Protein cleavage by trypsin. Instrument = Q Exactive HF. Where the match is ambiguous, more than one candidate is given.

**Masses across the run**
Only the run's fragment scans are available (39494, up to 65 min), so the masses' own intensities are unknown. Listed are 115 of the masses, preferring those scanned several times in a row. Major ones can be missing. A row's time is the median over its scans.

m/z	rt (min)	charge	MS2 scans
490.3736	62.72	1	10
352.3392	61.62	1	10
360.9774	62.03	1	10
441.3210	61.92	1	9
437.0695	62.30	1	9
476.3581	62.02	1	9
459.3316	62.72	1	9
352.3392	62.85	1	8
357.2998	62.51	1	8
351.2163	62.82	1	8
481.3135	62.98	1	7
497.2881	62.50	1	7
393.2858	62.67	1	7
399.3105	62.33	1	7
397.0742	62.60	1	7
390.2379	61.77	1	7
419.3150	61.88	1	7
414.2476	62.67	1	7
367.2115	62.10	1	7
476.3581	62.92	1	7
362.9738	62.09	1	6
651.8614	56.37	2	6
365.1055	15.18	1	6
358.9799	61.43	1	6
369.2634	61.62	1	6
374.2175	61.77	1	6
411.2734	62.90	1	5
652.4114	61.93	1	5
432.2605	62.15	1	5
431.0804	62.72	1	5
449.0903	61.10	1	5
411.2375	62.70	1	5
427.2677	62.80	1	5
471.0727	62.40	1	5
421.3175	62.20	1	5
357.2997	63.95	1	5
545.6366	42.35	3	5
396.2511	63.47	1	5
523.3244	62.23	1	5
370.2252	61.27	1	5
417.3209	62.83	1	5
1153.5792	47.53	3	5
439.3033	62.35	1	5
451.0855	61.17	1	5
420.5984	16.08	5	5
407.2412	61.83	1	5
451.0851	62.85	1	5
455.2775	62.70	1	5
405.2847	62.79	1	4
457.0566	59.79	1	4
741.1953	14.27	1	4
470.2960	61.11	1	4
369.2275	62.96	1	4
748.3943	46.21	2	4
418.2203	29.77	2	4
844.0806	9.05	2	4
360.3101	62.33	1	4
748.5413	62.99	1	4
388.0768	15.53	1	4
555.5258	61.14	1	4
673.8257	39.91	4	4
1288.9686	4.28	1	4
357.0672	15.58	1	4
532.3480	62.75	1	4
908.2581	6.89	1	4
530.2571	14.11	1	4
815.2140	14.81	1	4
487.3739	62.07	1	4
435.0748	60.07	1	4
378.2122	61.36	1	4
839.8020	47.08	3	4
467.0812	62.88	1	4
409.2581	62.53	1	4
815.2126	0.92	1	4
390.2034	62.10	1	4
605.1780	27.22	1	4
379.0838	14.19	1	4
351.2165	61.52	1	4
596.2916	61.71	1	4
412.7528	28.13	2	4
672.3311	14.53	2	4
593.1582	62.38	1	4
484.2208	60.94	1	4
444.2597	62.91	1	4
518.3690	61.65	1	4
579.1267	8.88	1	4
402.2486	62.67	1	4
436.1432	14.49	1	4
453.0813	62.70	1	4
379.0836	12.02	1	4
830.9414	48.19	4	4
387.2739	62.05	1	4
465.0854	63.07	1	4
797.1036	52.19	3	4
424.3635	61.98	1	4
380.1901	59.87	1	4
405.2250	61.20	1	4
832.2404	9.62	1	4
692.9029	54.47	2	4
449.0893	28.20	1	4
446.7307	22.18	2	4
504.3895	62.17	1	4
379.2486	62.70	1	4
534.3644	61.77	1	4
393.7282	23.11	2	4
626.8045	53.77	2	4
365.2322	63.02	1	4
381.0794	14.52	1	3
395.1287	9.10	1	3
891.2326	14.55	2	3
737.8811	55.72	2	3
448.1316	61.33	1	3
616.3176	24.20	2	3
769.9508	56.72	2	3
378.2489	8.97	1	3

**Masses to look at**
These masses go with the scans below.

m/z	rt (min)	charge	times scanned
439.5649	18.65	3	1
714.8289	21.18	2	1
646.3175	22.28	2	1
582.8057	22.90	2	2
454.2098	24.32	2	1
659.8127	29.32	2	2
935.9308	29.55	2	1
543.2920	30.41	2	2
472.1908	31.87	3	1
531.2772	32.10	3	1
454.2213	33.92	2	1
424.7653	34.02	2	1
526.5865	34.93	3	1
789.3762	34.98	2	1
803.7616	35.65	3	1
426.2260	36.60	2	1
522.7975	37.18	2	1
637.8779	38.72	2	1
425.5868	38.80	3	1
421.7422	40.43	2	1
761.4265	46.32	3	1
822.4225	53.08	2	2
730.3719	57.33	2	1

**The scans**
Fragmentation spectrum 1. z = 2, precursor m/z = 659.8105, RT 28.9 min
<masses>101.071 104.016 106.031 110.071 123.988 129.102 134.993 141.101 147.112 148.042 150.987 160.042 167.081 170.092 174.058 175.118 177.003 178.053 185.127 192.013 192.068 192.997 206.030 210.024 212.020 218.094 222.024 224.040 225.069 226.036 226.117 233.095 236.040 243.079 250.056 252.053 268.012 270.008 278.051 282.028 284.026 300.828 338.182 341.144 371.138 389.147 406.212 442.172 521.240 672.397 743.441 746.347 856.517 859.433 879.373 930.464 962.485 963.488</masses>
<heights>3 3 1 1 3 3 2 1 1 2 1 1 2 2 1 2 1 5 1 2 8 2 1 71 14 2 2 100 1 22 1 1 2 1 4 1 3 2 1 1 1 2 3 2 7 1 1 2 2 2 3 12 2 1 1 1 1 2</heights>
Peak identities: y6 746.347, b3-H2O 371.138, y1-H2O 129.102, Q immonium 101.071, b4-H2O 442.172, y4 521.240, b2-H2O 243.079, b3 389.147, a2 233.095, y8 930.464, y1 147.112, y3 406.212, y7 859.433
Candidate: EMQALPQDMQK
Probability: 90%
Other contenders: none found

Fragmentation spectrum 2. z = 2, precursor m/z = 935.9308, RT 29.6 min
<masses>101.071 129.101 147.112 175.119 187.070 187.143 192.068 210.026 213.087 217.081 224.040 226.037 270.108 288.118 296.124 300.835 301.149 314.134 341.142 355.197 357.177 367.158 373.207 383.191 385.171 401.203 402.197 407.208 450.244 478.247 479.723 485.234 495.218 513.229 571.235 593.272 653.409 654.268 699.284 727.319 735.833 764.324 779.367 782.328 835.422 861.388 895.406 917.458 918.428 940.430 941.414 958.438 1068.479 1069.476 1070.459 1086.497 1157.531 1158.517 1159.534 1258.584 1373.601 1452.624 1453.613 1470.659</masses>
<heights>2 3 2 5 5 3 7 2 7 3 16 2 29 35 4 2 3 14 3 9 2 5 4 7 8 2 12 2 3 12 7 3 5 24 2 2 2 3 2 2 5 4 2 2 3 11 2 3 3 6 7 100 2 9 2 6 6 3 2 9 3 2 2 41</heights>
Peak identities: y9 958.438, y14 1470.659, b3 288.118, b3-H2O 270.108, int. PDTAQ 513.229, int. PDT 314.134, y4 478.247, y8 861.388, y12 1258.584, y10-NH3 1069.476, int. PDTA 385.171, int. PD 213.087, y9(2+) 479.723, b4-H2O 383.191, y9-NH3 941.414, y11 1157.531, y10 1086.497, y9-H2O 940.430, y14(2+) 735.833, b2 187.070, y1 175.119, a4 373.207, int. PDT-H2O 296.124, y7 764.324, int. DT 217.081, int. TAQ 301.149, y13 1373.601, y14-NH3(2+) 727.319, y14-NH3 1453.613, y10-H2O 1068.479, y5 593.272, Q immonium 101.071, b9-H2O 895.406, b4 401.203, y3 407.208
Candidate: ADTIPDTAQPPGNDAMTR
Probability: 99%
Other contenders: none found

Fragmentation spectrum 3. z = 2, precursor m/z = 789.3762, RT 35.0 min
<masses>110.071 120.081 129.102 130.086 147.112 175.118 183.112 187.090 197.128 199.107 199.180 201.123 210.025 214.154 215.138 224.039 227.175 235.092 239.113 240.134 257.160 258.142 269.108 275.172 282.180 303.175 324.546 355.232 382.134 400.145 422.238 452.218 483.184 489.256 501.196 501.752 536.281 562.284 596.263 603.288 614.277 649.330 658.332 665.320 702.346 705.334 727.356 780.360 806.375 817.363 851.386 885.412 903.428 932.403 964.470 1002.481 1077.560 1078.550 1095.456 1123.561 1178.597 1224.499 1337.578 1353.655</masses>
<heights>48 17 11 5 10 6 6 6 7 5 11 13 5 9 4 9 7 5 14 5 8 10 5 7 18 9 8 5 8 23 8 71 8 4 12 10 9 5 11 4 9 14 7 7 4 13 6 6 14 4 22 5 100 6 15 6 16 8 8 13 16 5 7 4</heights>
Peak identities: H immonium 110.071, b3 400.145, y7 851.386, F immonium 120.081, y9 1077.560, y10 1178.597, y8 964.470, y11-H2O(2+) 649.330, b4 501.196, y1-H2O 129.102, b5-H2O 596.263, y2-NH3 258.142, y1 147.112, b5 614.277, y4 536.281, b3-H2O 382.134, b4-H2O 483.184, y2-H2O 257.160, y3 422.238, y11(2+) 658.332, y5 665.320, y2 275.172, b6 727.356, precursor-H2O(2+) 780.360, y1-NH3 130.086, a2 235.092
Candidate: MMHTLLGEENFQK
Probability: 99%
Other contenders: none found

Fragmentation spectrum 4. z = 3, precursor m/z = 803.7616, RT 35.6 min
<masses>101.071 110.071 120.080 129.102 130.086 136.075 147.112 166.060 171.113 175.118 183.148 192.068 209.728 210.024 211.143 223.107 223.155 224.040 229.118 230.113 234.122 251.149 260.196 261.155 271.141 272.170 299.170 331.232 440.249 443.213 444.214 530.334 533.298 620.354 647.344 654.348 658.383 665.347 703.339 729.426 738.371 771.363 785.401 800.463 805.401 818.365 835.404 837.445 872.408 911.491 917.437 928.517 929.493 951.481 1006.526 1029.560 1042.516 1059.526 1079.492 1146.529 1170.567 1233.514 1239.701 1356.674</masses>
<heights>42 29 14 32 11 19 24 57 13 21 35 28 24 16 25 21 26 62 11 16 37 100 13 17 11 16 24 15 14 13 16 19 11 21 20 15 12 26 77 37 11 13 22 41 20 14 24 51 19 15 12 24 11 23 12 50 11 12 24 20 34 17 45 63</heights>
Peak identities: y10 1029.560, y12 1239.701, Q immonium 101.071, y8 800.463, y7 729.426, b12 1170.567, y1-H2O 129.102, y1 147.112, y9 928.517, b3 299.170, y12(2+) 620.354, b16(2+) 805.401, b9 872.408, y5 530.334, y9-NH3 911.491, y3 331.232, int. QPLT 440.249, y2 260.196, b2 171.113, y6 658.383, int. QAA 271.141, y1-NH3 130.086, b11 1042.516
Candidate: IGQTGDGDKGLQPLTQAAQAQALK
Probability: 99%
Other contenders: none found

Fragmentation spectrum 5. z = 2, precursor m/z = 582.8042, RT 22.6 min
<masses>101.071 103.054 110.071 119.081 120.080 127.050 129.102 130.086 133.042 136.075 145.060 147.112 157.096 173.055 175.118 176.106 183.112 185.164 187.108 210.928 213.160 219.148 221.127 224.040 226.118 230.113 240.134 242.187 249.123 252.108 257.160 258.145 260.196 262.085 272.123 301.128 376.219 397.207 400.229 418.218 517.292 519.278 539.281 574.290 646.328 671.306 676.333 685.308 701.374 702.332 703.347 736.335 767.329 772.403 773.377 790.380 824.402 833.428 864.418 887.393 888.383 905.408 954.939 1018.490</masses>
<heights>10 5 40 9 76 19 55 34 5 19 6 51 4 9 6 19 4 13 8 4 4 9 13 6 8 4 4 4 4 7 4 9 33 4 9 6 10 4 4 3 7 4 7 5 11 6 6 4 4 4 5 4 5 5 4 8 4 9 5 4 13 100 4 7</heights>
Peak identities: b8 905.408, F immonium 120.080, y1-H2O 129.102, y1 147.112, y1-NH3 130.086, y2 260.196, int. GS-H2O 127.050, b8-NH3 888.383, b5 646.328, b7 790.380, b9 1018.490, int. GS 145.060, b6 703.347, precursor-NH3(2+) 574.290, y2-H2O 242.187, y5 519.278, b8-H2O 887.393, b3 418.218
Candidate: RNFVEGSDIK
Probability: 99%
Other contenders: none found

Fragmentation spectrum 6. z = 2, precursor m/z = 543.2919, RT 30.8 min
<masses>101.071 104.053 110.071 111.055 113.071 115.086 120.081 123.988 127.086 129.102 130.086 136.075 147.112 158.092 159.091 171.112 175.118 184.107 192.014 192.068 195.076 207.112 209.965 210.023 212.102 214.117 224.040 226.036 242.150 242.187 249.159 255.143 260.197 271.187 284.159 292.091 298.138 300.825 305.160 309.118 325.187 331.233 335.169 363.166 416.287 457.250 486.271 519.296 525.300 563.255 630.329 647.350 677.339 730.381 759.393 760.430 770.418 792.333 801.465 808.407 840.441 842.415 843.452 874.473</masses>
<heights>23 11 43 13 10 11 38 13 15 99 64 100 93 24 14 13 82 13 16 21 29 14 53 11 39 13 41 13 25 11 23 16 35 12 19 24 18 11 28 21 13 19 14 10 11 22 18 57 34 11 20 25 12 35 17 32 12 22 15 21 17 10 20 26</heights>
Peak identities: y1-H2O 129.102, y1 147.112, y1-NH3 130.086, y5 519.296, b2 212.102, y2 260.197, y7 760.430, b2-NH3 195.076, y8 874.473, y6 647.350, Q immonium 101.071, b3-NH3 309.118, y6-NH3 630.329, y3 331.233, y9(2+) 486.271, a2 184.107, int. PNL 325.187, M immonium 104.053, y2-H2O 242.187
Candidate: NPNLQGMAIK
Probability: 99%
Other contenders: none found

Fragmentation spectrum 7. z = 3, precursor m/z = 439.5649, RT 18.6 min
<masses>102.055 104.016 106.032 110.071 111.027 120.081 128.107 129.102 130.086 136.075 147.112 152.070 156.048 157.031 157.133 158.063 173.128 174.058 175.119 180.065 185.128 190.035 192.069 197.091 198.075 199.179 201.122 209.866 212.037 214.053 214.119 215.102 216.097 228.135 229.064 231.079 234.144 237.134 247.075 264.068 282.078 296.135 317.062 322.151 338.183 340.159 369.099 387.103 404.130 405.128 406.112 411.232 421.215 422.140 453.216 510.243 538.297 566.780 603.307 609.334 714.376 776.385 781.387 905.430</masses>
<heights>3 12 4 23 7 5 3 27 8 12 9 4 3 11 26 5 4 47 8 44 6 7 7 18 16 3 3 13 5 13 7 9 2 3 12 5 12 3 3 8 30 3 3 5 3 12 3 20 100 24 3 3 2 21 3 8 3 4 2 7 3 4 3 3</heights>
Peak identities: y1-H2O 129.102, a2 157.133, y2 234.144, y1 147.112, y9(2+) 510.243, y1-NH3 130.086, b2 185.128, y7 776.385, y10(2+) 566.780, E immonium 102.055, y8 905.430, y8(2+) 453.216
Candidate: ALLNENANKDSK
Probability: 90%
Other contenders: none found

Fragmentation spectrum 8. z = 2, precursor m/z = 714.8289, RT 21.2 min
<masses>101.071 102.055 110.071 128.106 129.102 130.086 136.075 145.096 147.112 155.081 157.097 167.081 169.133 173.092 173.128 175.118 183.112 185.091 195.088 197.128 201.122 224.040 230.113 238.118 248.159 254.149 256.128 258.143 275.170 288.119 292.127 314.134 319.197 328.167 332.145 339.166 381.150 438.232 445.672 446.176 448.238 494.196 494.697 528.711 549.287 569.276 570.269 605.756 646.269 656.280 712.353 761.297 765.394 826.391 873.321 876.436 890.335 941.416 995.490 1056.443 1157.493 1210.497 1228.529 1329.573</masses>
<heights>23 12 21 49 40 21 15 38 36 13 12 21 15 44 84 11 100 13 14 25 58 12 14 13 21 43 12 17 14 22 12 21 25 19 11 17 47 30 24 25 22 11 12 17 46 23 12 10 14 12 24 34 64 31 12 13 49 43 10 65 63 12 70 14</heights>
Peak identities: b2-H2O 183.112, a2 173.128, y11 1228.529, y9 1056.443, y10 1157.493, b2 201.122, y5 549.287, int. TA 173.092, y8 941.416, b3-H2O 254.149, y1-H2O 129.102, int. TA-CO 145.096, y1 147.112, y7 826.391, y3 319.197, y6 712.353, int. ATD 288.119, y4 448.238, y2 248.159, y1-NH3 130.086, Y immonium 136.075, y12 1329.573, int. TA-H2O 155.081, E immonium 102.055, y12-H2O(2+) 656.280
Candidate: VTATDDNYTEATK
Probability: 99%
Other contenders: none found
Likely interfering peptide: HGHNEADEPSATQPVMYQK [z=3] - b2 195.088, y2 275.170, b3 332.145, y3 438.232, y4 569.276, b6 646.269, b7 761.297, y6 765.394, b8 890.335

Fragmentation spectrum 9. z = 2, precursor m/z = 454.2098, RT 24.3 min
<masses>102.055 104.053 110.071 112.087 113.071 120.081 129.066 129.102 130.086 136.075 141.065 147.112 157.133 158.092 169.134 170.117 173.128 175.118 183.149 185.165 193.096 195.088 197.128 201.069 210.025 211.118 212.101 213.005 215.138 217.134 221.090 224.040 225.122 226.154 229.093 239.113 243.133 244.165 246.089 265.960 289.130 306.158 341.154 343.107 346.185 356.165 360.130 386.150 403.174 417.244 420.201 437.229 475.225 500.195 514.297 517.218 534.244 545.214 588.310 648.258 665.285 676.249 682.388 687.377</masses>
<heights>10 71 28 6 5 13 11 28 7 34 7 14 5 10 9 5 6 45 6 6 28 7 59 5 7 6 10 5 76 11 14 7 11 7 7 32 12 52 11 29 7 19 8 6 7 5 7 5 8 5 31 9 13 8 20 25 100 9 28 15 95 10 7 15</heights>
Peak identities: y4 534.244, y5 665.285, a2 215.138, M immonium 104.053, y1 175.118, y3 420.201, y4-NH3 517.218, y2 306.158, y5-NH3 648.258, b2 243.133, int. MN 246.089, b2-H2O 225.122, y1-NH3 158.092, a1 102.055, y3-NH3 403.174, int. MNN 360.130, y2-NH3 289.130, int. NN 229.093, R-NH3 immonium 112.087, b3-H2O 356.165
Candidate: ELMNNMR
Probability: 99%
Other contenders: none found

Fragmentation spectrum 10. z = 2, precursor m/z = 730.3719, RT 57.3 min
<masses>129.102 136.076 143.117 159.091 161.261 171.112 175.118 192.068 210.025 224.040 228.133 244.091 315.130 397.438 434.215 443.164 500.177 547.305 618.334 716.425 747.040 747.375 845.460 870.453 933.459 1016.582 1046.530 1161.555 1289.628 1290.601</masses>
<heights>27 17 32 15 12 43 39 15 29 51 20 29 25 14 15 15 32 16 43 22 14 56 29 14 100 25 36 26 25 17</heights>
Peak identities: y7 933.459, y6 747.375, y5 618.334, b2 171.112, y1 175.118, y8 1046.530, a2 143.117, int. GAD 244.091, y9 1161.555, y11 1289.628, int. AGAD 315.130, b3 228.133, y4 547.305, y3 434.215, W immonium 159.091
Candidate: VAGADLWEALMQR
Probability: 99%
Other contenders: none found

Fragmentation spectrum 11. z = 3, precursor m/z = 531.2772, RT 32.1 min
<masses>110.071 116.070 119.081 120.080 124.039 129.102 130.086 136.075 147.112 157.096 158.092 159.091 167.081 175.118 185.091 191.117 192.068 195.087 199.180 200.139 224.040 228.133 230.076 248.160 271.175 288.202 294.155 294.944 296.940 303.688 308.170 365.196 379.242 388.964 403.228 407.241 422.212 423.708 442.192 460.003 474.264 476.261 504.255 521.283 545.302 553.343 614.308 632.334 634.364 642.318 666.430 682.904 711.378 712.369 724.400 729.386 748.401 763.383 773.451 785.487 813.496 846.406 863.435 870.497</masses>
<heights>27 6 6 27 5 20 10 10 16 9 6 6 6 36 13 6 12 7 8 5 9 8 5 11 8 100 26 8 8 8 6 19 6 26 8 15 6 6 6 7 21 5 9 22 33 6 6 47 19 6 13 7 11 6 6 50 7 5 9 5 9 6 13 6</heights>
Peak identities: y2 288.202, y7 729.386, y6 632.334, y1 175.118, y5 545.302, H immonium 110.071, b3 294.155, b5 521.283, y4 474.264, a2 129.102, y7(2+) 365.196, b6 634.364, b4 407.241, b8 863.435, int. PS 185.091, y7-H2O 711.378, b5-NH3 504.255, b2 157.096, y2-NH3 271.175, int. LN 228.133, y3 403.228, b7 748.401, int. GH 195.087, a4 379.242, b8-NH3 846.406, int. PSAAD 442.192, int. GHL 308.170, y1-NH3 158.092, b8-NH3(2+) 423.708, int. GHLN 422.212, int. PS-H2O 167.081, int. LN-CO 200.139, int. ND 230.076
Candidate: VGHLNLNDPSAADLR
Probability: 99%
Other contenders: none found

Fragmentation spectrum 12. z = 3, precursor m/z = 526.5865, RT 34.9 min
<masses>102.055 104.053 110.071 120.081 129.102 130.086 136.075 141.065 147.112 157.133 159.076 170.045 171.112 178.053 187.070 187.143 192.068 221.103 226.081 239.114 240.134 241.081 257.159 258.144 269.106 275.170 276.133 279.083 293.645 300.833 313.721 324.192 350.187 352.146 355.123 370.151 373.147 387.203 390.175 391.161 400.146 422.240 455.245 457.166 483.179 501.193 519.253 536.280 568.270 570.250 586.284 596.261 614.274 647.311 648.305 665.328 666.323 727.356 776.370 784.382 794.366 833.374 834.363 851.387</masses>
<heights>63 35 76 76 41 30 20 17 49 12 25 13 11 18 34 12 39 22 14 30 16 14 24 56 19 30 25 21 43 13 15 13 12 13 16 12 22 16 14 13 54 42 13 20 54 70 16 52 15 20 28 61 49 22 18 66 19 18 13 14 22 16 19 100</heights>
The same neutral mass as scan 3, at another charge and at about the same time. Shared peaks include that scan's b5, b6, y1, y2, y3, y4, y5 and y7.
Peak identities: y7 851.387, H immonium 110.071, F immonium 120.081, b4 501.193, y5 665.328, E immonium 102.055, b5-H2O 596.261, y2-NH3 258.144, b3 400.146, b4-H2O 483.179, y4 536.280, b5 614.274, y1 147.112, y3 422.240, y1-H2O 129.102, M immonium 104.053, int. GE 187.070, y2 275.170, int. HT 239.114, y1-NH3 130.086, a5 586.284, int. FQ 276.133, int. GE-CO 159.076, y2-H2O 257.159, int. ENF-H2O 373.147, y6 794.366, y5-H2O 647.311, int. HT-H2O 221.103, b10-NH3(2+) 570.250, int. MH 269.106, y7-NH3 834.363, b6 727.356, y4-NH3 519.253, y7-H2O 833.374, int. NFQ 390.175, b7 784.382, int. ENF 391.161, int. MHT 370.151, int. LG 171.112
Candidate: MMHTLLGEENFQK
Probability: 99%
Other contenders: none found

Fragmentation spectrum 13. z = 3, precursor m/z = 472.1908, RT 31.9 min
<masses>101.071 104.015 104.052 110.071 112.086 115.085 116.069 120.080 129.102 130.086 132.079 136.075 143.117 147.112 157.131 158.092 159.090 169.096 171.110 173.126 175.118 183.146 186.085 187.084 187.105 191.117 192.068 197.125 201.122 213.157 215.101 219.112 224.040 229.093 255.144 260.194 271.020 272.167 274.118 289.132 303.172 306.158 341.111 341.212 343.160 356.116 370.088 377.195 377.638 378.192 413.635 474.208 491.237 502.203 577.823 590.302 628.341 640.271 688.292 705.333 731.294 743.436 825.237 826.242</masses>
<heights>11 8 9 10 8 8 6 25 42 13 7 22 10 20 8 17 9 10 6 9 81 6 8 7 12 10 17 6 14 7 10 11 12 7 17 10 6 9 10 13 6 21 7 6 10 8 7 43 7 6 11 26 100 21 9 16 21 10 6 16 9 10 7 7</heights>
Peak identities: none
Candidate: no peptide assigned

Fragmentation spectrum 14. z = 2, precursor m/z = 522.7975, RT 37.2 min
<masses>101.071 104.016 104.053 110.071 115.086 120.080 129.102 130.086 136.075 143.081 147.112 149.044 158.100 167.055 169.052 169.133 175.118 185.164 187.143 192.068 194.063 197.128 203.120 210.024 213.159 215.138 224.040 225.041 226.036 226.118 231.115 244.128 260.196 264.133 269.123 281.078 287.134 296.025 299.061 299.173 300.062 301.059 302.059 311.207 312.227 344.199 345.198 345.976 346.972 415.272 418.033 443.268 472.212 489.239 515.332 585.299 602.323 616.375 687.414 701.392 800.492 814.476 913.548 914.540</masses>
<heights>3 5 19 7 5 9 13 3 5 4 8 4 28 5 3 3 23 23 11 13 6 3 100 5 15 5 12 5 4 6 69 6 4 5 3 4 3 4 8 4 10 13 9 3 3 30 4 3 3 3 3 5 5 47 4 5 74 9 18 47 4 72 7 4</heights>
Peak identities: a2 203.120, y5 602.323, y7 814.476, b2 231.115, y4 489.239, y6 701.392, b3 344.199, y1 175.118, int. VL-CO 185.164, M immonium 104.053, int. VL 213.159, y8 913.548, b4 443.268, y5-NH3 585.299, y4-NH3 472.212, int. LGQ 299.173, y2-NH3 287.134, int. VLV 312.227, a4 415.272, Q immonium 101.071
Candidate: MVLVLGQER
Probability: 99%
Other contenders: none found

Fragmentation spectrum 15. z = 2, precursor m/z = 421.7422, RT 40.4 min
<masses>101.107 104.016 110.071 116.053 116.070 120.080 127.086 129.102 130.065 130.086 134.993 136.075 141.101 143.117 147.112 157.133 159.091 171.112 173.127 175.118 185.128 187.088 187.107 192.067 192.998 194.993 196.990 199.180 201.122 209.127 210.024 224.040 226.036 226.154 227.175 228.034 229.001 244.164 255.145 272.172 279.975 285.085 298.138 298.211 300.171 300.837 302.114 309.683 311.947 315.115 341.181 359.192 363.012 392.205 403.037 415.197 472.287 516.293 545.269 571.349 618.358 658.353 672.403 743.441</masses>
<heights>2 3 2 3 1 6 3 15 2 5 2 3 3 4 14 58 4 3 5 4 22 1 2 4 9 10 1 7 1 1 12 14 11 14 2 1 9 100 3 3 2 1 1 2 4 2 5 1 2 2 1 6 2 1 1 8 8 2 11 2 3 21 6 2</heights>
Peak identities: y2 244.164, a2 157.133, b2 185.128, y5 658.353, y1-H2O 129.102, y2-H2O 226.154, y1 147.112, y4 545.269, int. LWD 415.197, int. LL-CO 199.180, y3 359.192, y1-NH3 130.086, int. WD 302.114, int. LW 300.171, W immonium 159.091, int. LL 227.175, K immonium 101.107, b3 298.211, y3-H2O 341.181
Candidate: ALLWDPK
Probability: 98%
Other contenders: none found

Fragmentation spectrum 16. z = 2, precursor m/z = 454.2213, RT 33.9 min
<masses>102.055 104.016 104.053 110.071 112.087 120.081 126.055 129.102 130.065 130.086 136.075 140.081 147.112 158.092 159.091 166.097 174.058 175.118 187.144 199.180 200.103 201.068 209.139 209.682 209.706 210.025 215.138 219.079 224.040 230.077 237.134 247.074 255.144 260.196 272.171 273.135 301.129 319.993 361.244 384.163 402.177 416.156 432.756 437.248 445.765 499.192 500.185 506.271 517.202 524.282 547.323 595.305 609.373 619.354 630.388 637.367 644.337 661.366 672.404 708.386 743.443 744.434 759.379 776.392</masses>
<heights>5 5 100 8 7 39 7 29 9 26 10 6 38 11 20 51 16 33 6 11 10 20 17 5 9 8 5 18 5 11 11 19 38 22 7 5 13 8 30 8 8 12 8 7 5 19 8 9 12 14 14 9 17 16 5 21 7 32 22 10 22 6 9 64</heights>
Peak identities: M immonium 104.053, y6 776.392, y1 147.112, y5 661.366, y3 361.244, y1-H2O 129.102, y1-NH3 130.086, y2 260.196, W immonium 159.091, b2 247.074, a2 219.079, y4 547.323, int. DNWT 517.202, int. DNW 416.156, int. NWT 402.177, y5-NH3 644.337
Candidate: MDNWTLK
Probability: 99%
Other contenders: none found

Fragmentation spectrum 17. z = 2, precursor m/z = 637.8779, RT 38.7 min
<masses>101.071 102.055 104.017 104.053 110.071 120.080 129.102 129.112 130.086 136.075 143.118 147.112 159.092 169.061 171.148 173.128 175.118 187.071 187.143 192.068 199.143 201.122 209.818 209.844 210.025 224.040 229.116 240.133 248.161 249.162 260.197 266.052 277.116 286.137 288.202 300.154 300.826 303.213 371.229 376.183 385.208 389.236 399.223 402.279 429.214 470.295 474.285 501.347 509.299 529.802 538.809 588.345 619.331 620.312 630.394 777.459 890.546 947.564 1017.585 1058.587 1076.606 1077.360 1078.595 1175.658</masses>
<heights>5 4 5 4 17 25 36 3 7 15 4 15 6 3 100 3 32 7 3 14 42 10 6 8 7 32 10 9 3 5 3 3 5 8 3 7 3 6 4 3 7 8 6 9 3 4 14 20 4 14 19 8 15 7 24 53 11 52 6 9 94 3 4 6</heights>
Peak identities: a2 171.148, y9 1076.606, y6 777.459, y8 947.564, b2 199.143, y1 175.118, F immonium 120.080, y5 630.394, y4 501.347, y9(2+) 538.809, y9-H2O(2+) 529.802, y8(2+) 474.285, y7 890.546, int. VE-CO 201.122, int. VE 229.116, y3 402.279, y9-H2O 1058.587, y10(2+) 588.345, int. VEG 286.137, y6(2+) 389.236, int. EGL 300.154, b4 385.208, int. EG 187.071, y2 303.213, int. VEGL 399.223, y10 1175.658, int. FE 277.116, E immonium 102.055, R immonium 129.112, int. EG-H2O 169.061, int. FEV 376.183
Candidate: VVEGLFEVVKR
Probability: 99%
Other contenders: none found

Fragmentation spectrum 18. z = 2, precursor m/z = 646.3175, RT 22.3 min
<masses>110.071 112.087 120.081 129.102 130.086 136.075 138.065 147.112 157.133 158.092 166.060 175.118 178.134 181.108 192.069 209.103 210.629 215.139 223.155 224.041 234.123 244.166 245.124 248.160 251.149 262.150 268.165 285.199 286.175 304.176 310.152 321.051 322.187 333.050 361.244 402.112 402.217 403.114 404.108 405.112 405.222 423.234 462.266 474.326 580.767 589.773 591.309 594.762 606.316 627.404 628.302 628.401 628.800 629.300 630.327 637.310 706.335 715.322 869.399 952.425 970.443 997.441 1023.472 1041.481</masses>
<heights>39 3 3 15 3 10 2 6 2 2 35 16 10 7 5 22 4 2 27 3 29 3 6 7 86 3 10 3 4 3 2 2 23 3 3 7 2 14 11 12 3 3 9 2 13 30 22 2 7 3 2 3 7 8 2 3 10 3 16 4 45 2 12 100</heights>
Peak identities: y9 1041.481, b2 251.149, y8 970.443, H immonium 110.071, y10(2+) 589.773, a2 223.155, b3 322.187, int. HA 209.103, y5 591.309, y1 175.118, y7 869.399, y10-H2O(2+) 580.767, y9-H2O 1023.472, y6 706.335, Y immonium 136.075, y4 462.266, int. HA-CO 181.108, y2-NH3 245.124, y8-H2O 952.425, b3-H2O 304.176, y2 262.150, R-NH3 immonium 112.087, precursor-H2O(2+) 637.310, b4 423.234, b4-H2O 405.222, y1-NH3 158.092, int. HAT 310.152
Candidate: LHATYDESISR
Probability: 99%
Other contenders: none found

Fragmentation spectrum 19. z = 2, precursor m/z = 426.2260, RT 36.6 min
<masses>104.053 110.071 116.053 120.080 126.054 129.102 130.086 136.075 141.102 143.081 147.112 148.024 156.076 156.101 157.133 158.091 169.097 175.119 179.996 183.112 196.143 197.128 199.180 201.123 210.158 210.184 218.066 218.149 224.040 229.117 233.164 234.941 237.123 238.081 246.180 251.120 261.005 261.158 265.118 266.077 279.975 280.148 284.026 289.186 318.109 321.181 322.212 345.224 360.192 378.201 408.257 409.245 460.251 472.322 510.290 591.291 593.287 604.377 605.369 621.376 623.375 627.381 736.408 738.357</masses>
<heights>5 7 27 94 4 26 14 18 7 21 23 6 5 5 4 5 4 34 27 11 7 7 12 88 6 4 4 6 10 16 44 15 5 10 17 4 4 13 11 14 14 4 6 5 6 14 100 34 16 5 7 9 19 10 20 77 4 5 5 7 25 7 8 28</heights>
Peak identities: F immonium 120.080, y5 591.291, a2 233.164, y1 175.119, y3 345.224, y6 738.357, y4 460.251, b2 261.158, int. MDA 318.109, M immonium 104.053, y1-NH3 158.091
Candidate: LFMDAVR
Probability: 98%
Other contenders: none found

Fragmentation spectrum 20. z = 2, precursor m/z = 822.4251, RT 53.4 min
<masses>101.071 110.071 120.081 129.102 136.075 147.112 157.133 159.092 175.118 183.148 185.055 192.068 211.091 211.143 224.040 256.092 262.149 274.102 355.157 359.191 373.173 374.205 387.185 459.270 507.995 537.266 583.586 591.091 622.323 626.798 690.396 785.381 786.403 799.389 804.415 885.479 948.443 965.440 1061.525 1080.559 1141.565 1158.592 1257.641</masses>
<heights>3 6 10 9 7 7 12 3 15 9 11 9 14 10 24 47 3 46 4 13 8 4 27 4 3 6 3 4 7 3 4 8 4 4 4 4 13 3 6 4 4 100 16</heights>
Peak identities: y9 1158.592, b3-H2O 256.092, b3 274.102, b4 387.185, y10 1257.641, y1 175.118, a4 359.191, y7 948.443, b2-H2O 185.055, int. PL 211.143, int. PL-CO 183.148, y6 785.381, y5 622.323, Y immonium 136.075, int. PLYY 537.266, y8 1061.525, y4 459.270, int. PLYYYV 799.389, int. PLY 374.205, y9-NH3 1141.565
Candidate: DSAIVPLYYYVNAR
Probability: 99%
Other contenders: none found

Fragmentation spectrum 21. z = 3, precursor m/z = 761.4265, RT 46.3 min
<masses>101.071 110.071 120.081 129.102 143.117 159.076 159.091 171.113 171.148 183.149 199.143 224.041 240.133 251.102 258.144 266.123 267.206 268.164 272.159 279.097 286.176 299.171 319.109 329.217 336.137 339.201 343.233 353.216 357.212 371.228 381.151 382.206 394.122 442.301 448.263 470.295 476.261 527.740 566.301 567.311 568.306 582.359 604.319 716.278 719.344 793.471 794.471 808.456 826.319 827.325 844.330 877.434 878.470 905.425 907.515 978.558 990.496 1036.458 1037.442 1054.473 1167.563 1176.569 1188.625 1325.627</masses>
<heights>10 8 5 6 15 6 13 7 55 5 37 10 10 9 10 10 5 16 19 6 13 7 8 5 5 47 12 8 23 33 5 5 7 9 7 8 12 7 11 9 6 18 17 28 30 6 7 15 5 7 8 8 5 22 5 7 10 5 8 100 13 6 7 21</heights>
Peak identities: y6 582.359, a2 143.117, y8 808.456, W immonium 159.091, Q immonium 101.071, H immonium 110.071, b2 171.113, y10 978.558, b3 299.171, y1-H2O 129.102, y9 907.515
Candidate: AVQQGIVLTAWHAVPEPGPIAK
Probability: 90%
Other contenders: none found

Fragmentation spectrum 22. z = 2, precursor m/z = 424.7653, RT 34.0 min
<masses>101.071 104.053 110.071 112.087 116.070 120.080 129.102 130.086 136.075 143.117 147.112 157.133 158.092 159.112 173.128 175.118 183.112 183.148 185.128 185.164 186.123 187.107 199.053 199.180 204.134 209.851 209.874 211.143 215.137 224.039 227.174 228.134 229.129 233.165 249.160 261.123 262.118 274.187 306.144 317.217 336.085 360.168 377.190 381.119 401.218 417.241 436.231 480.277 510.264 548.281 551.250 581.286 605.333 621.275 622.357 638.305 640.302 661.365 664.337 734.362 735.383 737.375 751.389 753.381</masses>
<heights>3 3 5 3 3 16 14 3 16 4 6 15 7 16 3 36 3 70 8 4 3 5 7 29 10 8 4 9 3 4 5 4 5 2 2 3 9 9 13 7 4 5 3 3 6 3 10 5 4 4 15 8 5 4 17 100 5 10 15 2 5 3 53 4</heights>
Peak identities: a2 199.180, y6 622.357, Y immonium 136.075, y1-H2O 129.102, y2 204.134, y3 317.217, y1 147.112, b2 227.174, y4 480.277, y2-NH3 187.107, y6-NH3 605.333, y2-H2O 186.123, y1-NH3 130.086
Candidate: LIAAYLGK
Probability: 98%
Other contenders: none found

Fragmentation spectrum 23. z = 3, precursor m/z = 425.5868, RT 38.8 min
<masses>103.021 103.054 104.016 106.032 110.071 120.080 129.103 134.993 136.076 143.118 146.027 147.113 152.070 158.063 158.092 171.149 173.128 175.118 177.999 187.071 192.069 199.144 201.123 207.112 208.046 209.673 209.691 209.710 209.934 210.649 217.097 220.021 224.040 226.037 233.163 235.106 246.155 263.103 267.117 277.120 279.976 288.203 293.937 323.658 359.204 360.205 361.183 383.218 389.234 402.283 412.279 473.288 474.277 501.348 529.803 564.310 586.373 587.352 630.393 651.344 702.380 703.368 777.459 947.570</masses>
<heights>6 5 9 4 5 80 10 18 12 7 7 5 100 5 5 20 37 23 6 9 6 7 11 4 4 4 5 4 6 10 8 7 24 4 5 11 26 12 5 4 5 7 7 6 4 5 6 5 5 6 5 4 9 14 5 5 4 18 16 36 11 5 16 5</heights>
The same neutral mass as scan 17, at another charge and at about the same time. Shared peaks include that scan's b2, y1, y3, y4, y5, y6, y6(2+) and y8.
Peak identities: F immonium 120.080, y1 175.118, a2 171.149, y6 777.459, y5 630.393, y4 501.348, b2 199.144, y3 402.283, y8 947.570, y1-NH3 158.092, y9-H2O(2+) 529.803, y6(2+) 389.234
Candidate: VVEGLFEVVKR
Probability: 99%
Other contenders: none found

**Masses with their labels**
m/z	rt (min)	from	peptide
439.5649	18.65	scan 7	ALLNENANKDSK
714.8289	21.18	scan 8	VTATDDNYTEATK
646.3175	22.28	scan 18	LHATYDESISR
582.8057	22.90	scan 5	RNFVEGSDIK
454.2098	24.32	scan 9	ELMNNMR
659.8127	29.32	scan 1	EMQALPQDMQK
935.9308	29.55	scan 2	ADTIPDTAQPPGNDAMTR
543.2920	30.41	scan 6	NPNLQGMAIK
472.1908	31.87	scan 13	unknown
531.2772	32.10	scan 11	VGHLNLNDPSAADLR
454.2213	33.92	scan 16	MDNWTLK
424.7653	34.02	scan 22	LIAAYLGK
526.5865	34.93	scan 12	MMHTLLGEENFQK
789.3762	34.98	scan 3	MMHTLLGEENFQK
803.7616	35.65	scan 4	IGQTGDGDKGLQPLTQAAQAQALK
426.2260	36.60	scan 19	LFMDAVR
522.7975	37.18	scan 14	MVLVLGQER
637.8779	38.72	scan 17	VVEGLFEVVKR
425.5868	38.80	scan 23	VVEGLFEVVKR
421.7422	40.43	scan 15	ALLWDPK
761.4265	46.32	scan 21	AVQQGIVLTAWHAVPEPGPIAK
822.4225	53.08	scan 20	DSAIVPLYYYVNAR
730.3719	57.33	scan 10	VAGADLWEALMQR